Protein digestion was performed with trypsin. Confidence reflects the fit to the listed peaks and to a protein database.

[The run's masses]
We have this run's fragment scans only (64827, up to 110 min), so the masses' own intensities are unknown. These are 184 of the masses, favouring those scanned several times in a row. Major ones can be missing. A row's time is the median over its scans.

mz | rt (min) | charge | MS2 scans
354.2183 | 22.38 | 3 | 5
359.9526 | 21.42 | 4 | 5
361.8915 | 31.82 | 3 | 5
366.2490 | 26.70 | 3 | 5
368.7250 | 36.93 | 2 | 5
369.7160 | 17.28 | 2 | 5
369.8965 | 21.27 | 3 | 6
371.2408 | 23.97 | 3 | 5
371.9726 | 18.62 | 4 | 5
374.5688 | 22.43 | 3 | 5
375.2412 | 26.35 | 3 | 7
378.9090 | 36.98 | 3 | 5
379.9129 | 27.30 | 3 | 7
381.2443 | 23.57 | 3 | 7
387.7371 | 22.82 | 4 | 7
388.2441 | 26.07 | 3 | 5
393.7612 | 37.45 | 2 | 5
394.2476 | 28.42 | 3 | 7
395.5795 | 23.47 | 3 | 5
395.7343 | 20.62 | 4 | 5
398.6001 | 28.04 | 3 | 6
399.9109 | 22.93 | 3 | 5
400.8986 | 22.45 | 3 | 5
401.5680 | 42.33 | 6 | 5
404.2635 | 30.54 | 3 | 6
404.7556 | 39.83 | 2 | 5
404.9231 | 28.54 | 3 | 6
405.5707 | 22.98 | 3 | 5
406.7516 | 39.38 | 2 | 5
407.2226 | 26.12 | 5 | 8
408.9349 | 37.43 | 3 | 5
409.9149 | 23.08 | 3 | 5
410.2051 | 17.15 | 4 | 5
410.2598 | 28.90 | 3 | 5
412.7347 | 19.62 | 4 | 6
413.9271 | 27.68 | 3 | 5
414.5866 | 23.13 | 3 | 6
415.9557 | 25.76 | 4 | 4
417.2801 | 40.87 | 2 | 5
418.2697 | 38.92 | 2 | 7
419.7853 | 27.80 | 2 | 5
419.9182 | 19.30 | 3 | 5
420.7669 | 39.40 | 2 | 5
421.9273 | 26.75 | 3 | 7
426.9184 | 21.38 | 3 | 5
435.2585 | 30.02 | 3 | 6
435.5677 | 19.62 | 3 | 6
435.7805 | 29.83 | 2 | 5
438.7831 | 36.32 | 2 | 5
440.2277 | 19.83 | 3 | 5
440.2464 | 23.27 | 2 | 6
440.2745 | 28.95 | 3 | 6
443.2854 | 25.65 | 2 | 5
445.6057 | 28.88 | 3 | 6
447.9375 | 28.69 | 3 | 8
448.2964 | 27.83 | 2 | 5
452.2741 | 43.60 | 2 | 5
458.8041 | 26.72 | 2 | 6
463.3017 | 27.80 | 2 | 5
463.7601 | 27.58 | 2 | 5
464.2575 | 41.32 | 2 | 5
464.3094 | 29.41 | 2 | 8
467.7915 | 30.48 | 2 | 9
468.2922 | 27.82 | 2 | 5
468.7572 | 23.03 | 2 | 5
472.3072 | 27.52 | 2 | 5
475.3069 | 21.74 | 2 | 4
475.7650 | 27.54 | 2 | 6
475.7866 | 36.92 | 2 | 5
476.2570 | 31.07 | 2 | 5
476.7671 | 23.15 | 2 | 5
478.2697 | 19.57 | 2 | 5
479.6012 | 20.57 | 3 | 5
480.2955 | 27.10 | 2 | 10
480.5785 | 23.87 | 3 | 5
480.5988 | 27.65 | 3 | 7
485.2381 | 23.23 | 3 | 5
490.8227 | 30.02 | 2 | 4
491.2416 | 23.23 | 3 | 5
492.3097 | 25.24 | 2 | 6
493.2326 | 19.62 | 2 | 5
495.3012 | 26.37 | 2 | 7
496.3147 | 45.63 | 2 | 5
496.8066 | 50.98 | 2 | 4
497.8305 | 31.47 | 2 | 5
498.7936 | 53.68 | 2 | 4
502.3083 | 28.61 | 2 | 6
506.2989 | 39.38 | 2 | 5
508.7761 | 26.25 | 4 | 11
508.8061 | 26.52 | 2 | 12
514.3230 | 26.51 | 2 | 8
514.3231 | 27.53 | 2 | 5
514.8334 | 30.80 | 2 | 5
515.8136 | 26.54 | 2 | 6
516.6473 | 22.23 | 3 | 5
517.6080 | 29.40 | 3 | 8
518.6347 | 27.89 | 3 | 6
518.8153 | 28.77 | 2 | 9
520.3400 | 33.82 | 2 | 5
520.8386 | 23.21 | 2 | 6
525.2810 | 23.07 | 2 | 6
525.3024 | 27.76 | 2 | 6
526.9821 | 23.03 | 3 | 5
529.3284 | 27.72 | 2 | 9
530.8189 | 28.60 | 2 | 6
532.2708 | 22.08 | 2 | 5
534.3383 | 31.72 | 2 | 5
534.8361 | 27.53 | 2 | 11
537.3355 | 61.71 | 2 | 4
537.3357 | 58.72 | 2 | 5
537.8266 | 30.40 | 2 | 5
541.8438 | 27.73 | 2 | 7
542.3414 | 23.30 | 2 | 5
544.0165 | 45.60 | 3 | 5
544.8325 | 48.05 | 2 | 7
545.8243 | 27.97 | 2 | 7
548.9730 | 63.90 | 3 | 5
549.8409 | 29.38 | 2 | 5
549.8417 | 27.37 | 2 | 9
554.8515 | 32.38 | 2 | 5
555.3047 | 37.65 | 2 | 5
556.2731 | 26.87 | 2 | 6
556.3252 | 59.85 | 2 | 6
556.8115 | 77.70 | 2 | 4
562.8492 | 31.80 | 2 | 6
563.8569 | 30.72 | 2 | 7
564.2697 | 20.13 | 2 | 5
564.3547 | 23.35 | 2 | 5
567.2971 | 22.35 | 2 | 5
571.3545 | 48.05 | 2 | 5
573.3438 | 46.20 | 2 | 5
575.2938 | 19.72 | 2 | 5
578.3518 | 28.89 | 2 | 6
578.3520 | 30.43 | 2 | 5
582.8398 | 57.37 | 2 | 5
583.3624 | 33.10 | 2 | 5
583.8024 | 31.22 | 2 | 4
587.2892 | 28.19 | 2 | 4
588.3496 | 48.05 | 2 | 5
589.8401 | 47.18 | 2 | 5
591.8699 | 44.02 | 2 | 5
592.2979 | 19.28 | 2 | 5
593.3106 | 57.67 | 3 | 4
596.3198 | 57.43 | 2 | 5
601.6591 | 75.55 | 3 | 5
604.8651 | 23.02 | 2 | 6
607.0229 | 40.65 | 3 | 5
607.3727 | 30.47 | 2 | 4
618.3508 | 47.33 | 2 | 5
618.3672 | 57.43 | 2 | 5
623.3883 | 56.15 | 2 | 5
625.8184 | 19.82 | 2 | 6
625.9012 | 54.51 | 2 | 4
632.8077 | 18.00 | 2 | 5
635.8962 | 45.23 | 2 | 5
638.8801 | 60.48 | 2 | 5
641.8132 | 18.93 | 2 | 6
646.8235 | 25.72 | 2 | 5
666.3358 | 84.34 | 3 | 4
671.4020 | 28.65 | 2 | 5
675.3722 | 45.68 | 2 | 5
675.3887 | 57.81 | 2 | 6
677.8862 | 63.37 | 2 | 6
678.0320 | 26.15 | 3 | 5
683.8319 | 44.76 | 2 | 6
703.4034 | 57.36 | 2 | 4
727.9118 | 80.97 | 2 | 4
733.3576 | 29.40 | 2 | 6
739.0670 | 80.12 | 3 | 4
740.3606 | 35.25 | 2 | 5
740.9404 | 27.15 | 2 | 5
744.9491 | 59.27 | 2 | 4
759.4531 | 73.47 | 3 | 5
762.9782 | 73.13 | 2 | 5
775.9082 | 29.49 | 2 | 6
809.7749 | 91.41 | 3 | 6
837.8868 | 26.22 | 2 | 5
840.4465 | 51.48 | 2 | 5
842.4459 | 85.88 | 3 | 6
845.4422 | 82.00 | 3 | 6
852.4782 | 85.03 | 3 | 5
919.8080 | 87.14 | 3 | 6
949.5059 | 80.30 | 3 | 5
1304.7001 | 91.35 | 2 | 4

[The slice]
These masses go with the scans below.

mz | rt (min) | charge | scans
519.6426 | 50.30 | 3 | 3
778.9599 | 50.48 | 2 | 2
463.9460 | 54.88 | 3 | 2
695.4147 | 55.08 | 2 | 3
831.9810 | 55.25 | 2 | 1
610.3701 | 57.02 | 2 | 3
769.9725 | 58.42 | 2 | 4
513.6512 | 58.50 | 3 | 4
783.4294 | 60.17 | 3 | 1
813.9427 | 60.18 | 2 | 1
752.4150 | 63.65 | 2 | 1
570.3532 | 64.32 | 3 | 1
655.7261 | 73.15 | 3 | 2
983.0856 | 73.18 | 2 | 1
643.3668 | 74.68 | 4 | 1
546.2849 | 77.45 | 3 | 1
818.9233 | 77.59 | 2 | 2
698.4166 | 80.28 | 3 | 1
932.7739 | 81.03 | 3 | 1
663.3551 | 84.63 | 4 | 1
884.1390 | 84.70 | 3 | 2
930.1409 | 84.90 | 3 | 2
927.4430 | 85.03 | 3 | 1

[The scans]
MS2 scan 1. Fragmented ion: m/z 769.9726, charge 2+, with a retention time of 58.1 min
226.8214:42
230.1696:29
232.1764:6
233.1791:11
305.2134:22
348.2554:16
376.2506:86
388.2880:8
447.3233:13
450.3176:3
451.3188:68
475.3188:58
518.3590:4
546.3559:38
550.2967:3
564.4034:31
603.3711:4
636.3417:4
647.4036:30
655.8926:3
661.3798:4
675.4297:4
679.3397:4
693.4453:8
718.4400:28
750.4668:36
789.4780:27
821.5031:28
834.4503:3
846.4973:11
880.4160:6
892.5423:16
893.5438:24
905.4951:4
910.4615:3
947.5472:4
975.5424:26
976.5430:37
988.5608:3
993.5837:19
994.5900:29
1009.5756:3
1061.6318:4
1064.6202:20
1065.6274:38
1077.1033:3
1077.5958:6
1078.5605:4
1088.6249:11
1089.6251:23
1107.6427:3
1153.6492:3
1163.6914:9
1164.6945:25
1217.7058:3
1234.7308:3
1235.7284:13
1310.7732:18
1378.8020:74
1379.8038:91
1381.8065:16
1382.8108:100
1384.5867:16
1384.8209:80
Peak annotations: whole tag at 305.2134, a1 at 348.2554, b1 at 376.2506, a2 at 447.3233, y1 at 451.3188, b2 at 475.3188, a3 at 518.3590, b3 at 546.3559, y2 at 564.4034, b4 at 647.4036, y3-18 at 675.4297, y3 at 693.4453, b5 at 718.4400, y4 at 750.4668, b6 at 789.4780, y5 at 821.5031, b7 at 846.4973, y6 at 892.5423, a8 at 947.5472, b8 at 975.5424, y7 at 993.5837, y8 at 1064.6202, b9 at 1088.6249, y9 at 1163.6914
Sequences that fit:
- (tmtpro)-AVATAAGELK(tmtpro) (99%)

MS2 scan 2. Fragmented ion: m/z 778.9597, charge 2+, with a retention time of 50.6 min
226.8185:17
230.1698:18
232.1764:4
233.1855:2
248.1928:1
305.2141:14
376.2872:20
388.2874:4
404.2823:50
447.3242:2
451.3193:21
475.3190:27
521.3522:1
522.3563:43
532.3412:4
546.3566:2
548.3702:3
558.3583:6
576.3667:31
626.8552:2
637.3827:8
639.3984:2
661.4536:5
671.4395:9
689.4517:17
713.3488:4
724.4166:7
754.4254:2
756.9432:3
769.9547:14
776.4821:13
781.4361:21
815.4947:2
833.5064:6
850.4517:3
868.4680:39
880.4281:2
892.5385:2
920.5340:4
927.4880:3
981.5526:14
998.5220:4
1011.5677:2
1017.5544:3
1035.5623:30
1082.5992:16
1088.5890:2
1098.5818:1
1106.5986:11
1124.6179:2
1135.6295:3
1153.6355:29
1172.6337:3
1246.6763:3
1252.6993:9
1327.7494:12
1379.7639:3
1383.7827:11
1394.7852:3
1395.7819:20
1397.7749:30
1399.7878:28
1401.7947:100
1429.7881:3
Peak annotations: whole tag at 305.2141, a1 at 376.2872, b1 at 404.2823, a2 at 447.3242, y1 at 451.3193, b2 at 475.3190, y2 at 522.3563, a3 at 548.3702, b3-18 at 558.3583, b3 at 576.3667, y3 at 637.3827, a4 at 661.4536, b4-18 at 671.4395, b4 at 689.4517, y4 at 724.4166, p-18^2+ at 769.9547, b5 at 776.4821, y5 at 781.4361, b6-18 at 815.4947, b6 at 833.5064, y6-18 at 850.4517, y6 at 868.4680, a7 at 892.5385, b7 at 920.5340, y7 at 981.5526, b8-18 at 1017.5544, b8 at 1035.5623, y8 at 1082.5992, b9-18 at 1088.5890, b9 at 1106.5986, y9-18 at 1135.6295, y9 at 1153.6355
Sequences that fit:
- (tmtpro)-VATISGSDAK(tmtpro) (99%)
Another precursor seems to contribute: (tmtpro)-GAITGVDTSK(tmtpro) [z=2] - b3 at 546.3566, y3 at 639.3984, y4 at 754.4254, y7 at 1011.5677

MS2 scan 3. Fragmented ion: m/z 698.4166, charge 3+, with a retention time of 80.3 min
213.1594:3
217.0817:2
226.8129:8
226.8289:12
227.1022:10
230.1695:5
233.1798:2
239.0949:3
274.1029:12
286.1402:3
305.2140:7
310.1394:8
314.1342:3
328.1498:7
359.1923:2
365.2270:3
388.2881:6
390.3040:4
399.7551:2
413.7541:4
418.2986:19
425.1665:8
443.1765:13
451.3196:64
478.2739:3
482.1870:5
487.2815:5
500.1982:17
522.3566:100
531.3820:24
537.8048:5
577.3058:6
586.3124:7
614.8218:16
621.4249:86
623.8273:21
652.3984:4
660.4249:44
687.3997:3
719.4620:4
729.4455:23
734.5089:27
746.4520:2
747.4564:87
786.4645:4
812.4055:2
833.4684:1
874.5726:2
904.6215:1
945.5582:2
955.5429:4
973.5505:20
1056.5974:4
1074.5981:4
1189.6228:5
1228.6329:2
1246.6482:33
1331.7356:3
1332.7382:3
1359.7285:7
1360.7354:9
Peak annotations: int. IV at 213.1594, int. ES at 217.0817, int. PE at 227.1022, int. TDG at 274.1029, int. DGL at 286.1402, whole tag at 305.2140, int. PET-18 at 310.1394, int. ESP at 314.1342, int. PET at 328.1498, a1 at 390.3040, b1 at 418.2986, int. ESPE at 443.1765, y1 at 451.3196, int. PETDG at 500.1982, y2 at 522.3566, b2 at 531.3820, y3 at 621.4249, b3 at 660.4249, a4 at 719.4620, b4-18 at 729.4455, y4 at 734.5089, b4 at 747.4564, y6 at 904.6215, a6 at 945.5582, b6-18 at 955.5429, b6 at 973.5505, b7-18 at 1056.5974, b7 at 1074.5981, b8 at 1189.6228, b9-18 at 1228.6329, b9 at 1246.6482, a10 at 1331.7356, a10 isotope at 1332.7382, b10 at 1359.7285, b10 isotope at 1360.7354
Sequences that fit:
- (tmtpro)-LIESPETDGLIVAK(tmtpro) (99%)

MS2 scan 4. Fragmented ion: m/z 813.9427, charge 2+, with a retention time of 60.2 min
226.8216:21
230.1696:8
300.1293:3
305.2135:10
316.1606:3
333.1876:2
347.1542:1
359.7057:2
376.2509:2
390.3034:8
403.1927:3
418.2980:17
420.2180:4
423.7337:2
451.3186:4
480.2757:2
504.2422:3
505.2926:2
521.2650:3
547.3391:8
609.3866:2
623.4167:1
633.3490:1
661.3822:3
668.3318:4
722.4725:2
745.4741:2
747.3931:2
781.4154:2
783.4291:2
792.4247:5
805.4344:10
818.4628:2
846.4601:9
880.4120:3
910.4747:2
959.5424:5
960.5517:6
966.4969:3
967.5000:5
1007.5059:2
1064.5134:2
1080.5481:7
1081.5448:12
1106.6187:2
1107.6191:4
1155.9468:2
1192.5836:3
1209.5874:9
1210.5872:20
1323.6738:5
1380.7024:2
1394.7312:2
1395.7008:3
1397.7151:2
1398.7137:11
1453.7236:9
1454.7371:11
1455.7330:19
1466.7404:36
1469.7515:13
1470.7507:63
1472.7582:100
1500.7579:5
Peak annotations: whole tag at 305.2135, y3-17 at 316.1606, y3 at 333.1876, a1 at 390.3034, y4-17 at 403.1927, b1 at 418.2980, y4 at 420.2180, y5-17 at 504.2422, y5 at 521.2650, b2 at 547.3391, b3 at 661.3822, y6 at 668.3318, y7 at 781.4154, p-17^2+ at 805.4344, a5 at 818.4628, b5 at 846.4601, b6 at 959.5424, b6 isotope at 960.5517, y9 at 966.4969, y10 at 1080.5481, b7 at 1106.6187, y11 at 1209.5874
Sequences that fit:
- (tmtpro)-IENGQLFTSGTR (99%)

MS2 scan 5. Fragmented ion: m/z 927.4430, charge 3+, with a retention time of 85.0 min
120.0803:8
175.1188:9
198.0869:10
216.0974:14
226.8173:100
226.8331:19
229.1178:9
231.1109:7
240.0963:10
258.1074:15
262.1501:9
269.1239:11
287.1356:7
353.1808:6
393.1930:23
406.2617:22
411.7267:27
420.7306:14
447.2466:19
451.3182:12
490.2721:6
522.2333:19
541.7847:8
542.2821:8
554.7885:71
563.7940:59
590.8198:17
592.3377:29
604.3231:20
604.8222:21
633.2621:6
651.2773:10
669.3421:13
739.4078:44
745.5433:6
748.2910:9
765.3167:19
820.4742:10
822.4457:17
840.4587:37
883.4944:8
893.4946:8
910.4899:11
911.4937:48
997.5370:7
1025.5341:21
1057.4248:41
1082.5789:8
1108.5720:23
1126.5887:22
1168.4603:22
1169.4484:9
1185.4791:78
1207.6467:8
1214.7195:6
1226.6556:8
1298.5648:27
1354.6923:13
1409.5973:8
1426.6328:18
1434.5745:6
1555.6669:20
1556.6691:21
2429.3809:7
Peak annotations: Imm-F at 120.0803, y1 at 175.1188, int. NT-18 at 198.0869, int. NT at 216.0974, int. VE at 229.1178, int. EQ-18 at 240.0963, int. EQ at 258.1074, y2 at 262.1501, int. TAN-18 at 269.1239, int. TAN at 287.1356, y3 at 393.1930, b1 at 406.2617, y4 at 522.2333, b2 at 592.3377, y5-18 at 633.2621, y5 at 651.2773, b3 at 739.4078, y6-17 at 748.2910, y6 at 765.3167, b4-18 at 822.4457, b4 at 840.4587, a5 at 883.4944, b5-18 at 893.4946, b5 at 911.4937, a6 at 997.5370, b6 at 1025.5341, y8 at 1057.4248, b7-18 at 1108.5720, b7 at 1126.5887, y9-17 at 1168.4603, y9 at 1185.4791, b8-18 at 1207.6467, y10 at 1298.5648, b9 at 1354.6923, y11-17 at 1409.5973, y11 at 1426.6328, y12 at 1555.6669, y12 isotope at 1556.6691
Sequences that fit:
- (tmtpro)-TWFTANTVEQIQEYNEEMSR (99%)

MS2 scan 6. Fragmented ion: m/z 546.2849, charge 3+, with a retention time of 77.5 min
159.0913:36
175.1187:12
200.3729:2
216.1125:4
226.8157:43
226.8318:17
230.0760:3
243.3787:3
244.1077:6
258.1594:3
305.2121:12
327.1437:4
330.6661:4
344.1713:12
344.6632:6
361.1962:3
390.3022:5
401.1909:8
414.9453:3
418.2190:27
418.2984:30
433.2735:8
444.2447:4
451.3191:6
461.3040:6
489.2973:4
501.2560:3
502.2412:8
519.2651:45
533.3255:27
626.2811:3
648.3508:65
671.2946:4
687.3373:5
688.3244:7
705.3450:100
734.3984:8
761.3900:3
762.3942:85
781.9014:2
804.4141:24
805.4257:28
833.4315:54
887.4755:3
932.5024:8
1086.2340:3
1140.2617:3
Peak annotations: Imm-W at 159.0913, y1 at 175.1187, int. GW-28 at 216.1125, int. DN at 230.0760, int. GW at 244.1077, whole tag at 305.2121, y2-17 at 344.1713, y5-17^2+ at 344.6632, y2 at 361.1962, a1 at 390.3022, y3-17 at 401.1909, y3 at 418.2190, b1 at 418.2984, y4-18 at 501.2560, y4-17 at 502.2412, y4 at 519.2651, b2 at 533.3255, b3 at 648.3508, y5-18 at 687.3373, y5-17 at 688.3244, y5 at 705.3450, a4 at 734.3984, b4 at 762.3942, y6 at 804.4141, b5 at 833.4315, b6 at 932.5024
Sequences that fit:
- (tmtpro)-LDDNAVWTGWR (99%)

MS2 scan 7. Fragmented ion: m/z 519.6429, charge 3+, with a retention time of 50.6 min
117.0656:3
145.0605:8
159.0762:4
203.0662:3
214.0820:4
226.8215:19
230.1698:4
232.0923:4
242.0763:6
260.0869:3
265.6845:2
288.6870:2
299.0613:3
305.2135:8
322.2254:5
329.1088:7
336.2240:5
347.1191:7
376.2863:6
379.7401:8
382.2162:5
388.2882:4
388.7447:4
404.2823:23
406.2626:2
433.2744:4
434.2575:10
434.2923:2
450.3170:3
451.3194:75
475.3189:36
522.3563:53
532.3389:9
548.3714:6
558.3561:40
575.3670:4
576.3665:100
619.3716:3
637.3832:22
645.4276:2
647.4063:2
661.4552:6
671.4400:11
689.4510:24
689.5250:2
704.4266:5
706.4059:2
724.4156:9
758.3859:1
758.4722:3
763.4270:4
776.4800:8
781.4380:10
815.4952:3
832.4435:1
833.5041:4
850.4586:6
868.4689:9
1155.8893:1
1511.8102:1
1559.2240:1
Same neutral mass as scan 2, in a different charge state and at about the same time. The peaks in common include scan 2's b5, b6, y1, y2, y3, y4, y5 and y6.
Peak annotations: int. SG-28 at 117.0656, int. SG at 145.0605, int. SD at 203.0662, int. SGS-18 at 214.0820, int. SGS at 232.0923, int. GSD-18 at 242.0763, int. GSD at 260.0869, whole tag at 305.2135, int. SGSD at 347.1191, a1 at 376.2863, y5-18^2+ at 382.2162, b1 at 404.2823, y1-17 at 434.2923, y1 at 451.3194, b2 at 475.3189, y2 at 522.3563, a3 at 548.3714, b3-18 at 558.3561, b3 at 576.3665, y3-18 at 619.3716, y3 at 637.3832, a4 at 661.4552, b4-18 at 671.4400, b4 at 689.4510, y4-18 at 706.4059, y4 at 724.4156, b5-18 at 758.4722, y5-18 at 763.4270, b5 at 776.4800, y5 at 781.4380, b6-18 at 815.4952, b6 at 833.5041, y6-18 at 850.4586, y6 at 868.4689
Sequences that fit:
- (tmtpro)-VATISGSDAK(tmtpro) (99%)

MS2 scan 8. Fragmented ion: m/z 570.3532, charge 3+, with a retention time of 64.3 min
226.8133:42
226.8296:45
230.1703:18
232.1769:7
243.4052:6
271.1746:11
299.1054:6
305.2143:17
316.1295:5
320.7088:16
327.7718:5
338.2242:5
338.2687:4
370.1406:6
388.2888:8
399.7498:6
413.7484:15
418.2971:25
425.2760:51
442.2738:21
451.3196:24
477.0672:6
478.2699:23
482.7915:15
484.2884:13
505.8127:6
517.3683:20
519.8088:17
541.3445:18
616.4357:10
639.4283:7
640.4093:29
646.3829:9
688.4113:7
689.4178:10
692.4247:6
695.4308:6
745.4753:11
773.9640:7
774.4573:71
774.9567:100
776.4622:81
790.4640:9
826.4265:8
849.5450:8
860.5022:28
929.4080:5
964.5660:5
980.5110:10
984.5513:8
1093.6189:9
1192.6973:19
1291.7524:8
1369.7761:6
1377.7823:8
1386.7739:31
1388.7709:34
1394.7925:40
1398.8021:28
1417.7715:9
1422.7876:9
Peak annotations: whole tag at 305.2143, b1 at 418.2971, y4^2+ at 425.2760, y5^2+ at 482.7915, b2 at 517.3683, b3 at 616.4357, y8^2+ at 646.3829, b4 at 745.4753, y4 at 849.5450, b5 at 860.5022, y5 at 964.5660, y6 at 1093.6189, y7 at 1192.6973, y8 at 1291.7524
Sequences that fit:
- (tmtpro)-LVVEDLK(tmtpro)ER (99%)

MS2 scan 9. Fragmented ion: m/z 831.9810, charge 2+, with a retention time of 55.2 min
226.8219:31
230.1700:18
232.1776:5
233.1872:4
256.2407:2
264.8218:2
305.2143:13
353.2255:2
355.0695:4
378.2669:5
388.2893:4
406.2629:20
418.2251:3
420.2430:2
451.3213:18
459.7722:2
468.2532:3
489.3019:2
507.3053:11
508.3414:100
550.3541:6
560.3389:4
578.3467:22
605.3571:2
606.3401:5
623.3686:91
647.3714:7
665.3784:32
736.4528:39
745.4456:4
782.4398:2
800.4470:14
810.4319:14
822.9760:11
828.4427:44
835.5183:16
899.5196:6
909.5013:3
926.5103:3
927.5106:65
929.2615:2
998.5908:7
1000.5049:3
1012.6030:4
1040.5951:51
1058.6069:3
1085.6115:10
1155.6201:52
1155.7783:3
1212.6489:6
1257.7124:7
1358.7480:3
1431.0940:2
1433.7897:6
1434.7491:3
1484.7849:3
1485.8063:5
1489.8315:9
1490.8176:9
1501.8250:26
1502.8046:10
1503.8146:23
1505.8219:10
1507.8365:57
Peak annotations: whole tag at 305.2143, a1 at 378.2669, b1 at 406.2629, y1 at 451.3213, b2-18 at 489.3019, b2 at 507.3053, y2 at 508.3414, a3 at 550.3541, b3-18 at 560.3389, b3 at 578.3467, y3-18 at 605.3571, y3-17 at 606.3401, y3 at 623.3686, b4-18 at 647.3714, b4 at 665.3784, y4 at 736.4528, a5 at 800.4470, b5-18 at 810.4319, p-18^2+ at 822.9760, b5 at 828.4427, y5 at 835.5183, a6 at 899.5196, b6-18 at 909.5013, b6 at 927.5106, y6 at 998.5908, a7 at 1012.6030, b7 at 1040.5951, y7 at 1085.6115, b8 at 1155.6201, b9 at 1212.6489, y9 at 1257.7124
Sequences that fit:
- (tmtpro)-TTASYVIN(deam)GK(tmtpro) (99%)

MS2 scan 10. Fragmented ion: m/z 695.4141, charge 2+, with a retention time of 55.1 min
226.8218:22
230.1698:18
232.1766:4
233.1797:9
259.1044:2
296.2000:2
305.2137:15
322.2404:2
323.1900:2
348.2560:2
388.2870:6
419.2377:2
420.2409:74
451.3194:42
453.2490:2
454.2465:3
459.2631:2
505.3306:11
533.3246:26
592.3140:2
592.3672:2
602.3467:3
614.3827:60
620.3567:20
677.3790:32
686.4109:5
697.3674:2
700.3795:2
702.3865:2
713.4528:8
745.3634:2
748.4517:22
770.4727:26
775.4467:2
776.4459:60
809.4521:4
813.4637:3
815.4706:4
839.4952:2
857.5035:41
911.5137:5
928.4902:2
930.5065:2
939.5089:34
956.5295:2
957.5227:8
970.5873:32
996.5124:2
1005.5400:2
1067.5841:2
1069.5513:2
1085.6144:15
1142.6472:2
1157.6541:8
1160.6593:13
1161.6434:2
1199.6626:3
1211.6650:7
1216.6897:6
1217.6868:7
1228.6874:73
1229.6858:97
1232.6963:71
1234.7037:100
Peak annotations: whole tag at 305.2137, b1 at 420.2409, y1 at 451.3194, a2 at 505.3306, b2 at 533.3246, a3 at 592.3672, b3-18 at 602.3467, y2 at 614.3827, b3 at 620.3567, b4 at 677.3790, p-18^2+ at 686.4109, y3 at 713.4528, a5 at 748.4517, y4 at 770.4727, b5 at 776.4459, y5-18 at 839.4952, y5 at 857.5035, a6 at 911.5137, b6 at 939.5089, y6 at 970.5873
Sequences that fit:
- (tmtpro)-DISGVYK(tmtpro) (99%)

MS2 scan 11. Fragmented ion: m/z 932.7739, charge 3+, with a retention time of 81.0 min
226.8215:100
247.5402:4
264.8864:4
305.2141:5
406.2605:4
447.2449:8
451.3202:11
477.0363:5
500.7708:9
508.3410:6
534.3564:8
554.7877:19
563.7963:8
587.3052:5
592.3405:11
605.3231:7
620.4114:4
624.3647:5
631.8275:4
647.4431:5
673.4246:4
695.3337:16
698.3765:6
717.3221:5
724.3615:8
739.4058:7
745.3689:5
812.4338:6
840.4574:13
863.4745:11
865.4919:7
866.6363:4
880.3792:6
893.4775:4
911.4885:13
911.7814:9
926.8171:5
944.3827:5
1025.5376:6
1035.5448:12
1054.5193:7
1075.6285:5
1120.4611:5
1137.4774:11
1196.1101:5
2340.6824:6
Relative to scan 5, the neutral mass is about 15.99 Da heavier. Recurring here: scan 5's b1, b2, b3, b4, b5 and b6.
Peak annotations: whole tag at 305.2141, b1 at 406.2605, b2 at 592.3405, b3 at 739.4058, b4 at 840.4574, y7-64 at 880.3792, b5-18 at 893.4775, b5 at 911.4885, y7 at 944.3827, b6 at 1025.5376, y9-64 at 1137.4774
Sequences that fit:
- (tmtpro)-TWFTANTVEQIQEYNEEM(ox)SR (90%)

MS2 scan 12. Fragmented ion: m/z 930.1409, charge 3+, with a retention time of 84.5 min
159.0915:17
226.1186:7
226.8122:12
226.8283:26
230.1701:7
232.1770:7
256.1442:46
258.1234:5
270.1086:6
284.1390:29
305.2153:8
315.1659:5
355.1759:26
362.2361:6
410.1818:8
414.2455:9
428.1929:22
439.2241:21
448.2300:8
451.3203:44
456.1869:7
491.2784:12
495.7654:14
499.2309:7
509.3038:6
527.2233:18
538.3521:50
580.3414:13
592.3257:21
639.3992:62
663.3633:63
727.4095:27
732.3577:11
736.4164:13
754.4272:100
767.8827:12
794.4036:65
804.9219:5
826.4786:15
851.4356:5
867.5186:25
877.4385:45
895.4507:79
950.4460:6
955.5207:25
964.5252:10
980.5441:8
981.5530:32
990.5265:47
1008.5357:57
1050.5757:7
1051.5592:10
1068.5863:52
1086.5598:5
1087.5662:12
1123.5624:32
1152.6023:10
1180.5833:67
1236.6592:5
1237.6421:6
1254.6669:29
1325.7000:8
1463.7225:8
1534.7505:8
Peak annotations: Imm-W at 159.0915, int. PW-28 at 256.1442, int. WA at 258.1234, int. N(deam)GP at 270.1086, int. PW at 284.1390, whole tag at 305.2153, int. SNI at 315.1659, int. PWA at 355.1759, b1 at 362.2361, y1 at 451.3203, int. N(deam)GPW at 456.1869, b2 at 491.2784, y2 at 538.3521, b3 at 592.3257, y3 at 639.3992, b4 at 663.3633, y4-18 at 736.4164, y4 at 754.4272, b5 at 794.4036, y11^2+ at 804.9219, y5 at 867.5186, b6-18 at 877.4385, b6 at 895.4507, y6-17 at 964.5252, a7 at 980.5441, y6 at 981.5530, b7-18 at 990.5265, b7 at 1008.5357, y7-18 at 1050.5757, y7-17 at 1051.5592, y7 at 1068.5863, b8 at 1123.5624, b9 at 1180.5833, y8-18 at 1236.6592, y8-17 at 1237.6421, y8 at 1254.6669, y9 at 1325.7000, b11 at 1463.7225, b12 at 1534.7505
Sequences that fit:
- (tmtpro)-GETAMTIN(deam)GPWAWSNIDTSK(tmtpro) (99%)

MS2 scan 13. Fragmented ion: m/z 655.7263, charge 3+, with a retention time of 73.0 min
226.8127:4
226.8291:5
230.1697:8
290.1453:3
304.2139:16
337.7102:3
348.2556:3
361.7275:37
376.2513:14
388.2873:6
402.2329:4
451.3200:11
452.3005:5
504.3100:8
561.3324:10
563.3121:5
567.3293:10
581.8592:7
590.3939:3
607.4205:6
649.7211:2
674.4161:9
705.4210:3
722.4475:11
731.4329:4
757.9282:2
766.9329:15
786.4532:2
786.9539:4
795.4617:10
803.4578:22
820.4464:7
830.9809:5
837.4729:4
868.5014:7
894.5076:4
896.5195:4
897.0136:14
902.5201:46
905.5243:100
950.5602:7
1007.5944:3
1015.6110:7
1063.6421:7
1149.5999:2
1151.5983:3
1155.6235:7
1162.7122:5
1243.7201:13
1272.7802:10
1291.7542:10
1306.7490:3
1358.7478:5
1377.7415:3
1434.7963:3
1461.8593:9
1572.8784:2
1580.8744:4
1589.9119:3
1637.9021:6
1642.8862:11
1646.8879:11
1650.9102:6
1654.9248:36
Peak annotations: y2^2+ at 304.2139, a1 at 348.2556, y3^2+ at 361.7275, b1 at 376.2513, y1 at 451.3200, b2 at 504.3100, b3 at 561.3324, y7^2+ at 581.8592, y2-17 at 590.3939, y2 at 607.4205, p-18^3+ at 649.7211, b4 at 674.4161, y3-17 at 705.4210, y3 at 722.4475, y10^2+ at 731.4329, b11^2+ at 757.9282, y11-18^2+ at 786.4532, y11-17^2+ at 786.9539, y11^2+ at 795.4617, b5 at 803.4578, y4-17 at 820.4464, y4 at 837.4729, b6 at 902.5201, y5 at 950.5602, b7 at 1015.6110, y6 at 1063.6421, y7 at 1162.7122, b9 at 1243.7201, y8 at 1291.7542, b10 at 1358.7478, y10 at 1461.8593, y11-17 at 1572.8784, y11 at 1589.9119
Sequences that fit:
- (tmtpro)-AQGIEVLLDDRK(tmtpro) (99%)

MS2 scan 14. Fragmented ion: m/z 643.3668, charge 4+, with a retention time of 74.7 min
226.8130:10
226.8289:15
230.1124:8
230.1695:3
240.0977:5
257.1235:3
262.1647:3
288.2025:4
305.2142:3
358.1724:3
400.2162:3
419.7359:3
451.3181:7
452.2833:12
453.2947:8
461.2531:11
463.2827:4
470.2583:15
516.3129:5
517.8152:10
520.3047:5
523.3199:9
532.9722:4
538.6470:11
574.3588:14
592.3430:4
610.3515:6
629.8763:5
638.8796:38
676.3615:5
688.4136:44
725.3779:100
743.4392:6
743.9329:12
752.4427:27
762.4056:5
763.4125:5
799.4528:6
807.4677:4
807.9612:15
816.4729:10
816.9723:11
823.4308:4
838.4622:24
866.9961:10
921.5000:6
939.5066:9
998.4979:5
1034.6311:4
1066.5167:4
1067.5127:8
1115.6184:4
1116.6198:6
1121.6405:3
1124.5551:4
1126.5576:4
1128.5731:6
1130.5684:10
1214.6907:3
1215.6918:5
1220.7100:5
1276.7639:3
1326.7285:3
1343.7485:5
Peak annotations: int. TQ at 230.1124, int. QQ at 257.1235, whole tag at 305.2142, int. TQQ at 358.1724, b1 at 452.2833, y5^2+ at 453.2947, int. QVEL at 470.2583, y6^2+ at 517.8152, b2 at 523.3199, y7^2+ at 574.3588, b3-18 at 592.3430, b3 at 610.3515, y8-18^2+ at 629.8763, y8^2+ at 638.8796, y9^2+ at 688.4136, b4 at 725.3779, y10-18^2+ at 743.4392, y10-17^2+ at 743.9329, y10^2+ at 752.4427, y11-18^2+ at 807.4677, y11-17^2+ at 807.9612, y11^2+ at 816.4729, y11^2+ isotope at 816.9723, b5 at 838.4622, y12^2+ at 866.9961, b6-18 at 921.5000, b6 at 939.5066, y6 at 1034.6311, y8 at 1276.7639
Sequences that fit:
- (tmtpro)-FASDITQQVELEQAVK(tmtpro)R (99%)

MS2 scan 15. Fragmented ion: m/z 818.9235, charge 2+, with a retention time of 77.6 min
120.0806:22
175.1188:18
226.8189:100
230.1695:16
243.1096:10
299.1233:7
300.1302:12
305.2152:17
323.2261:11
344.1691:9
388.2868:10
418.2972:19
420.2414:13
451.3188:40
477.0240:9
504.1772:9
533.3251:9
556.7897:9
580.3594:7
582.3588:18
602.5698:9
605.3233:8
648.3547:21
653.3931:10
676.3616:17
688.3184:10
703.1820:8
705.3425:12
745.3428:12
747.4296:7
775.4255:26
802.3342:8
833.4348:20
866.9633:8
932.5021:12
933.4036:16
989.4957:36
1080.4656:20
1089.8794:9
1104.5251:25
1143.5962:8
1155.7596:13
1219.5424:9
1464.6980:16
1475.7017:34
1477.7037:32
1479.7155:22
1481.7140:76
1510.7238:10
Same neutral mass as scan 6, at another charge and at about the same time. Shared peaks include scan 6's b1, b2, b3, b5, b6, y1 and y5.
Peak annotations: y1 at 175.1188, whole tag at 305.2152, y2-17 at 344.1691, b1 at 418.2972, b2 at 533.3251, b3 at 648.3547, y5-17 at 688.3184, y5 at 705.3425, b5 at 833.4348, b6 at 932.5021, y8 at 989.4957, y9 at 1104.5251, y10 at 1219.5424
Sequences that fit:
- (tmtpro)-LDDNAVWTGWR (99%)

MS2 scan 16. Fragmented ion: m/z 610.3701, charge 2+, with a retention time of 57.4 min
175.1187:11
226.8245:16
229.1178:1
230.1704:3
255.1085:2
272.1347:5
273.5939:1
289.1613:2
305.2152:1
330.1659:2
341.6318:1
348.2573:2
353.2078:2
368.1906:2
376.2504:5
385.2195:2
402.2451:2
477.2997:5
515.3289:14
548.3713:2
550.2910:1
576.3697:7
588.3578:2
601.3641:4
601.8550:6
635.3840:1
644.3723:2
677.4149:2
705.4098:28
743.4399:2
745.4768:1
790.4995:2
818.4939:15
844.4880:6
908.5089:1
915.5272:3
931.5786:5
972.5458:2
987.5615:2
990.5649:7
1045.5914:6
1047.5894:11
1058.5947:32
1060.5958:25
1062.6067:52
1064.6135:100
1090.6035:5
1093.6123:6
Peak annotations: y1 at 175.1187, y2-17 at 272.1347, y2 at 289.1613, whole tag at 305.2152, int. TVE at 330.1659, a1 at 348.2573, b1 at 376.2504, y3-17 at 385.2195, y3 at 402.2451, b2 at 477.2997, y4 at 515.3289, a3 at 548.3713, b3 at 576.3697, p-18^2+ at 601.3641, p-17^2+ at 601.8550, y5 at 644.3723, a4 at 677.4149, b4 at 705.4098, y6 at 743.4399, a5 at 790.4995, b5 at 818.4939, y7 at 844.4880, b6 at 931.5786
Sequences that fit:
- (tmtpro)-ATVELLNR (99%)

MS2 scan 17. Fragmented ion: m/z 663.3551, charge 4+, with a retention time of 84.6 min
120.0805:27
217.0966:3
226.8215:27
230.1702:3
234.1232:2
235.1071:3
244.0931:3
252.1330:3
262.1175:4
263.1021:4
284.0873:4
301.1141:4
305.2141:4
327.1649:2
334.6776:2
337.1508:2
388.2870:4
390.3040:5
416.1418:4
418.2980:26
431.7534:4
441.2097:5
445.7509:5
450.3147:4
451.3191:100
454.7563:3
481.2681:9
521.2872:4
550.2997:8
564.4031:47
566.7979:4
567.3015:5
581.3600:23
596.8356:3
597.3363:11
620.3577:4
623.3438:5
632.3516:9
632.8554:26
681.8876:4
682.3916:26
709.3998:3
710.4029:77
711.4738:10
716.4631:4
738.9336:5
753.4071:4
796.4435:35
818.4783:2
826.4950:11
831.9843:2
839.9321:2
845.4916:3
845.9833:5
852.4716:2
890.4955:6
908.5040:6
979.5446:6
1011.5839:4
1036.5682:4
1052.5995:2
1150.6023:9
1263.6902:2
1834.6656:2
Peak annotations: Imm-F at 120.0805, int. NF-28 at 234.1232, int. FD-28 at 235.1071, int. QD at 244.0931, int. NF at 262.1175, int. FD at 263.1021, int. DGQ at 301.1141, whole tag at 305.2141, int. PTAG at 327.1649, a1 at 390.3040, int. DGQD at 416.1418, b1 at 418.2980, int. PTAGN at 441.2097, y1 at 451.3191, y2 at 564.4031, b2 at 581.3600, b3 at 710.4029, y3 at 711.4738, y4 at 826.4950, b5-18 at 890.4955, b5 at 908.5040, b6 at 979.5446, y6 at 1011.5839, b7 at 1036.5682, b8 at 1150.6023, b9 at 1263.6902
Sequences that fit:
- (tmtpro)-LYEPTAGNINFDGQDFLK(tmtpro) (99%)

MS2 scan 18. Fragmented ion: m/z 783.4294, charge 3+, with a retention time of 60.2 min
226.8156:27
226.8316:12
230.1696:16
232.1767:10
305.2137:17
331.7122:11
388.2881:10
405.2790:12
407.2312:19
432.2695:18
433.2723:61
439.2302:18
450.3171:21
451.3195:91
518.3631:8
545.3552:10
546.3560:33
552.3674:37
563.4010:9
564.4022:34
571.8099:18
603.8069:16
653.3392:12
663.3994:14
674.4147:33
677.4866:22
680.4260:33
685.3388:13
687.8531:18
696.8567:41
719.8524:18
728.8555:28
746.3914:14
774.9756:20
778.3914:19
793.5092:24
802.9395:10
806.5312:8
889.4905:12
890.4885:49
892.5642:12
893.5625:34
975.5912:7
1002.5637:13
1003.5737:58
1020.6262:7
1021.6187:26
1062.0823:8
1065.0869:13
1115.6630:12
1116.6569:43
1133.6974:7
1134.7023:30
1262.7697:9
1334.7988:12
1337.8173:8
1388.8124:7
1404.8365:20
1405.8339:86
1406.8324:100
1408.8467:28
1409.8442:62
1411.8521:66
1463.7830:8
Peak annotations: whole tag at 305.2137, y3-18^2+ at 331.7122, b5^2+ at 439.2302, y1 at 451.3195, y2 at 552.3674, b8^2+ at 603.8069, y3-17 at 663.3994, y3 at 680.4260, b9^2+ at 685.3388, b10-18^2+ at 719.8524, b10^2+ at 728.8555, b11^2+ at 778.3914, y4 at 793.5092
Sequences that fit:
- (tmtpro)-RM(ox)PGDLSEYSVIQTK(tmtpro) (99%)

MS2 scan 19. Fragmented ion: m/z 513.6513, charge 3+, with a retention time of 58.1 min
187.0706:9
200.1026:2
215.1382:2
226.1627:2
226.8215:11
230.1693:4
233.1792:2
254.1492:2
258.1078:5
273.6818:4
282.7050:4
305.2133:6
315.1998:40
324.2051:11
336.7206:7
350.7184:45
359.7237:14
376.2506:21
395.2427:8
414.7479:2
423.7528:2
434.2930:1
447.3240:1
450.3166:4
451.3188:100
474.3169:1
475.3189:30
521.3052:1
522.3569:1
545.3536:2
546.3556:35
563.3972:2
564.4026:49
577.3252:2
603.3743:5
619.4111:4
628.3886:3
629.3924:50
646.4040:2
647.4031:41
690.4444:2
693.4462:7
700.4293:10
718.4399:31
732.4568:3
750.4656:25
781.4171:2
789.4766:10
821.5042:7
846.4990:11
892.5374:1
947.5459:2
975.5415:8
The same neutral mass as scan 1, in a different charge state and at about the same time. The peaks in common include scan 1's b7, b8, y1, y2, y3, y4, y5 and y6.
Peak annotations: int. GE at 187.0706, int. AAG at 200.1026, y1^2+ at 226.1627, int. AGE at 258.1078, y2^2+ at 282.7050, whole tag at 305.2133, b1 at 376.2506, y1-17 at 434.2930, a2 at 447.3240, y1 at 451.3188, b2 at 475.3189, b3 at 546.3556, y2 at 564.4026, a4 at 619.4111, b4-18 at 629.3924, b4 at 647.4031, a5 at 690.4444, y3 at 693.4462, b5-18 at 700.4293, b5 at 718.4399, y4-18 at 732.4568, y4 at 750.4656, b6 at 789.4766, y5 at 821.5042, b7 at 846.4990, y6 at 892.5374, a8 at 947.5459, b8 at 975.5415
Sequences that fit:
- (tmtpro)-AVATAAGELK(tmtpro) (99%)

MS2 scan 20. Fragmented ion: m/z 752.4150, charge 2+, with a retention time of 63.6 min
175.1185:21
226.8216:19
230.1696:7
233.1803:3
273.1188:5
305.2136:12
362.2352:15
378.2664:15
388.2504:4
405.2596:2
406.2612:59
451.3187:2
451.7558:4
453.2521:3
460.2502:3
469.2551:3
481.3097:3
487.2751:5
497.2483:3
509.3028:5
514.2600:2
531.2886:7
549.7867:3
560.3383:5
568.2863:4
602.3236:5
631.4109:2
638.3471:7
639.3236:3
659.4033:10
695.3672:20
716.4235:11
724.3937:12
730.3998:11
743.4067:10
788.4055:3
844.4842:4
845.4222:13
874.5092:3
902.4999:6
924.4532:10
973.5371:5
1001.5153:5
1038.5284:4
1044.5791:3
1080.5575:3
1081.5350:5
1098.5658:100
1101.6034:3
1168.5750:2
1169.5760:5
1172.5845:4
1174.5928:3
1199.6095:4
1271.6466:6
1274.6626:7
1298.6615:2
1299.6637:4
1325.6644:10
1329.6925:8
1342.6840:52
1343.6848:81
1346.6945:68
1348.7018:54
Peak annotations: y1 at 175.1185, y2-17 at 273.1188, whole tag at 305.2136, a1 at 378.2664, b1 at 406.2612, y4 at 460.2502, int. PGVGW at 497.2483, y5-17 at 514.2600, y5 at 531.2886, y11^2+ at 549.7867, b3 at 560.3383, int. PGVGWA at 568.2863, y6 at 602.3236, a4 at 631.4109, b4 at 659.4033, b5 at 716.4235, p-18^2+ at 743.4067, y7 at 788.4055, y8 at 845.4222, a6 at 874.5092, b6 at 902.4999, b7 at 973.5371, y10 at 1001.5153, b8 at 1044.5791, y11-18 at 1080.5575, y11-17 at 1081.5350, y11 at 1098.5658, b9 at 1101.6034, b11 at 1329.6925
Sequences that fit:
- (tmtpro)-TPGVGWAAGIDR (99%)

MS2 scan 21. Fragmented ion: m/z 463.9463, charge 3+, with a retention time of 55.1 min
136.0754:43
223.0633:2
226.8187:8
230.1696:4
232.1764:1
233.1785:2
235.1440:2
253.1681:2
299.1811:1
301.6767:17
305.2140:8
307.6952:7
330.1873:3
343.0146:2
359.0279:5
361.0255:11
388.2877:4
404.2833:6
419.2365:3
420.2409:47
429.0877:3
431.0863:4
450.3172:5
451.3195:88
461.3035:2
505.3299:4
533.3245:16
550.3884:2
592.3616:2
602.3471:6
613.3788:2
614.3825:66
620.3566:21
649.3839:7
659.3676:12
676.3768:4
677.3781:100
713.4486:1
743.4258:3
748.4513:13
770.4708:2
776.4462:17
The same neutral mass as scan 10, in a different charge state and at about the same time. Recurring here: scan 10's b2, b3, b4, b5, y1, y2, y3 and y4.
Peak annotations: Imm-Y at 136.0754, y2-17^2+ at 299.1811, whole tag at 305.2140, y2^2+ at 307.6952, b1 at 420.2409, y1 at 451.3195, a2 at 505.3299, b2 at 533.3245, a3 at 592.3616, b3-18 at 602.3471, y2 at 614.3825, b3 at 620.3566, a4 at 649.3839, b4-18 at 659.3676, b4 at 677.3781, y3 at 713.4486, a5 at 748.4513, y4 at 770.4708, b5 at 776.4462
Sequences that fit:
- (tmtpro)-DISGVYK(tmtpro) (99%)

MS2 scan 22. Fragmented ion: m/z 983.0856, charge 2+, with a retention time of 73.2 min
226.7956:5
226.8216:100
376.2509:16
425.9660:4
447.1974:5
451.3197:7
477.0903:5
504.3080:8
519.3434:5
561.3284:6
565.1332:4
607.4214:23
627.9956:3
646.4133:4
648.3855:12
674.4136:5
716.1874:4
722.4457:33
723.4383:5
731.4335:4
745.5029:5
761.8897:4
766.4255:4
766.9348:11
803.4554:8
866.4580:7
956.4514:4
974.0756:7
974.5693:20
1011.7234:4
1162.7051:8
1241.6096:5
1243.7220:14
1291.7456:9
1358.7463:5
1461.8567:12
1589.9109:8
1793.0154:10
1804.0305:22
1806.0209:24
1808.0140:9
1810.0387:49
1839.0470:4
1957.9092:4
The same neutral mass as scan 13, at another charge and at about the same time. The peaks in common include scan 13's y1, y2, y3, y7, y8, y10, y10^2+ and y11.
Peak annotations: b1 at 376.2509, y1 at 451.3197, b2 at 504.3080, b3 at 561.3284, y2 at 607.4214, b4 at 674.4136, y3 at 722.4457, y10^2+ at 731.4335, b5 at 803.4554, p-18^2+ at 974.0756, p-17^2+ at 974.5693, y7 at 1162.7051, b9 at 1243.7220, y8 at 1291.7456, b10 at 1358.7463, y10 at 1461.8567, y11 at 1589.9109
Sequences that fit:
- (tmtpro)-AQGIEVLLDDRK(tmtpro) (99%)

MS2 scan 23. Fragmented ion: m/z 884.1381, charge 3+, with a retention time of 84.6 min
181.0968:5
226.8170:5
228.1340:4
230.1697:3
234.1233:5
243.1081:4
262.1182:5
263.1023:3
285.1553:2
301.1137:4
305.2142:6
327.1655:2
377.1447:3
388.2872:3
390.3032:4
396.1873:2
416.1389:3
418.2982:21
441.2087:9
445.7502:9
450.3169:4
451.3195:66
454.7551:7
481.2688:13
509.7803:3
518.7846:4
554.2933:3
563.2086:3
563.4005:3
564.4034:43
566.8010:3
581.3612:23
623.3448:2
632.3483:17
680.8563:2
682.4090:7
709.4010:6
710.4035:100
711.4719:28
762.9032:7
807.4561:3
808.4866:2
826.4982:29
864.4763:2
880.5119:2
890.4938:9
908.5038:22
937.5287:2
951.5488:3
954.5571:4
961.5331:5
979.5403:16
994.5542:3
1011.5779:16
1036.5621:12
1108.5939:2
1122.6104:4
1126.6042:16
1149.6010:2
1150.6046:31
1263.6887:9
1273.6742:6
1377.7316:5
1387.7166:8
The same neutral mass as scan 17, at another charge and at about the same time. The peaks in common include that scan's b7, b8, b9, y1, y2, y3, y4 and y6.
Peak annotations: int. NI at 228.1340, int. NF-28 at 234.1233, int. AGN at 243.1081, int. NF at 262.1182, int. FD at 263.1023, int. GNI at 285.1553, int. DGQ at 301.1137, whole tag at 305.2142, int. PTAG at 327.1655, int. NFD at 377.1447, a1 at 390.3032, int. DGQD at 416.1389, b1 at 418.2982, int. PTAGN at 441.2087, y1 at 451.3195, int. PTAGNI at 554.2933, y2 at 564.4034, b2 at 581.3612, a3 at 682.4090, b3 at 710.4035, y3 at 711.4719, b4 at 807.4561, y4-18 at 808.4866, y4 at 826.4982, a5 at 880.5119, b5-18 at 890.4938, b5 at 908.5038, y5-17 at 937.5287, a6 at 951.5488, y5 at 954.5571, b6-18 at 961.5331, b6 at 979.5403, y6-17 at 994.5542, y6 at 1011.5779, b7 at 1036.5621, y7-18 at 1108.5939, a8 at 1122.6104, y7 at 1126.6042, b8 at 1150.6046, b9 at 1263.6887, y8 at 1273.6742, b10 at 1377.7316, y9 at 1387.7166
Sequences that fit:
- (tmtpro)-LYEPTAGNINFDGQDFLK(tmtpro) (99%)

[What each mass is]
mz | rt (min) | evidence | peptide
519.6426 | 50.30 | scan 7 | (tmtpro)-VATISGSDAK(tmtpro)
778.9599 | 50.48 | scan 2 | (tmtpro)-VATISGSDAK(tmtpro)
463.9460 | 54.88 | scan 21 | (tmtpro)-DISGVYK(tmtpro)
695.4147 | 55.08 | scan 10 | (tmtpro)-DISGVYK(tmtpro)
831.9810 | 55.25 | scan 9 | (tmtpro)-TTASYVIN(deam)GK(tmtpro)
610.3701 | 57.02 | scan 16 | (tmtpro)-ATVELLNR
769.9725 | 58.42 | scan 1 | (tmtpro)-AVATAAGELK(tmtpro)
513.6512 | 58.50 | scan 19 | (tmtpro)-AVATAAGELK(tmtpro)
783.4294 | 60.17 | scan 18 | (tmtpro)-RM(ox)PGDLSEYSVIQTK(tmtpro)
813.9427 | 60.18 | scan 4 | (tmtpro)-IENGQLFTSGTR
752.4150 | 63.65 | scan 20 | (tmtpro)-TPGVGWAAGIDR
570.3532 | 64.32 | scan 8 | (tmtpro)-LVVEDLK(tmtpro)ER
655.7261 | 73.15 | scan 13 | (tmtpro)-AQGIEVLLDDRK(tmtpro)
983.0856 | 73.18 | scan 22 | (tmtpro)-AQGIEVLLDDRK(tmtpro)
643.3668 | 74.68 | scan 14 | (tmtpro)-FASDITQQVELEQAVK(tmtpro)R
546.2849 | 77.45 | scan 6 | (tmtpro)-LDDNAVWTGWR
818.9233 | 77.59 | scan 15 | (tmtpro)-LDDNAVWTGWR
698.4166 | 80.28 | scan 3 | (tmtpro)-LIESPETDGLIVAK(tmtpro)
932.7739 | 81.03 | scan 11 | (tmtpro)-TWFTANTVEQIQEYNEEM(ox)SR
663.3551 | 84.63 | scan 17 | (tmtpro)-LYEPTAGNINFDGQDFLK(tmtpro)
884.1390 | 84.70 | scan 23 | (tmtpro)-LYEPTAGNINFDGQDFLK(tmtpro)
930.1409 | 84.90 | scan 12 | (tmtpro)-GETAMTIN(deam)GPWAWSNIDTSK(tmtpro)
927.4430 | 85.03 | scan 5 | (tmtpro)-TWFTANTVEQIQEYNEEMSR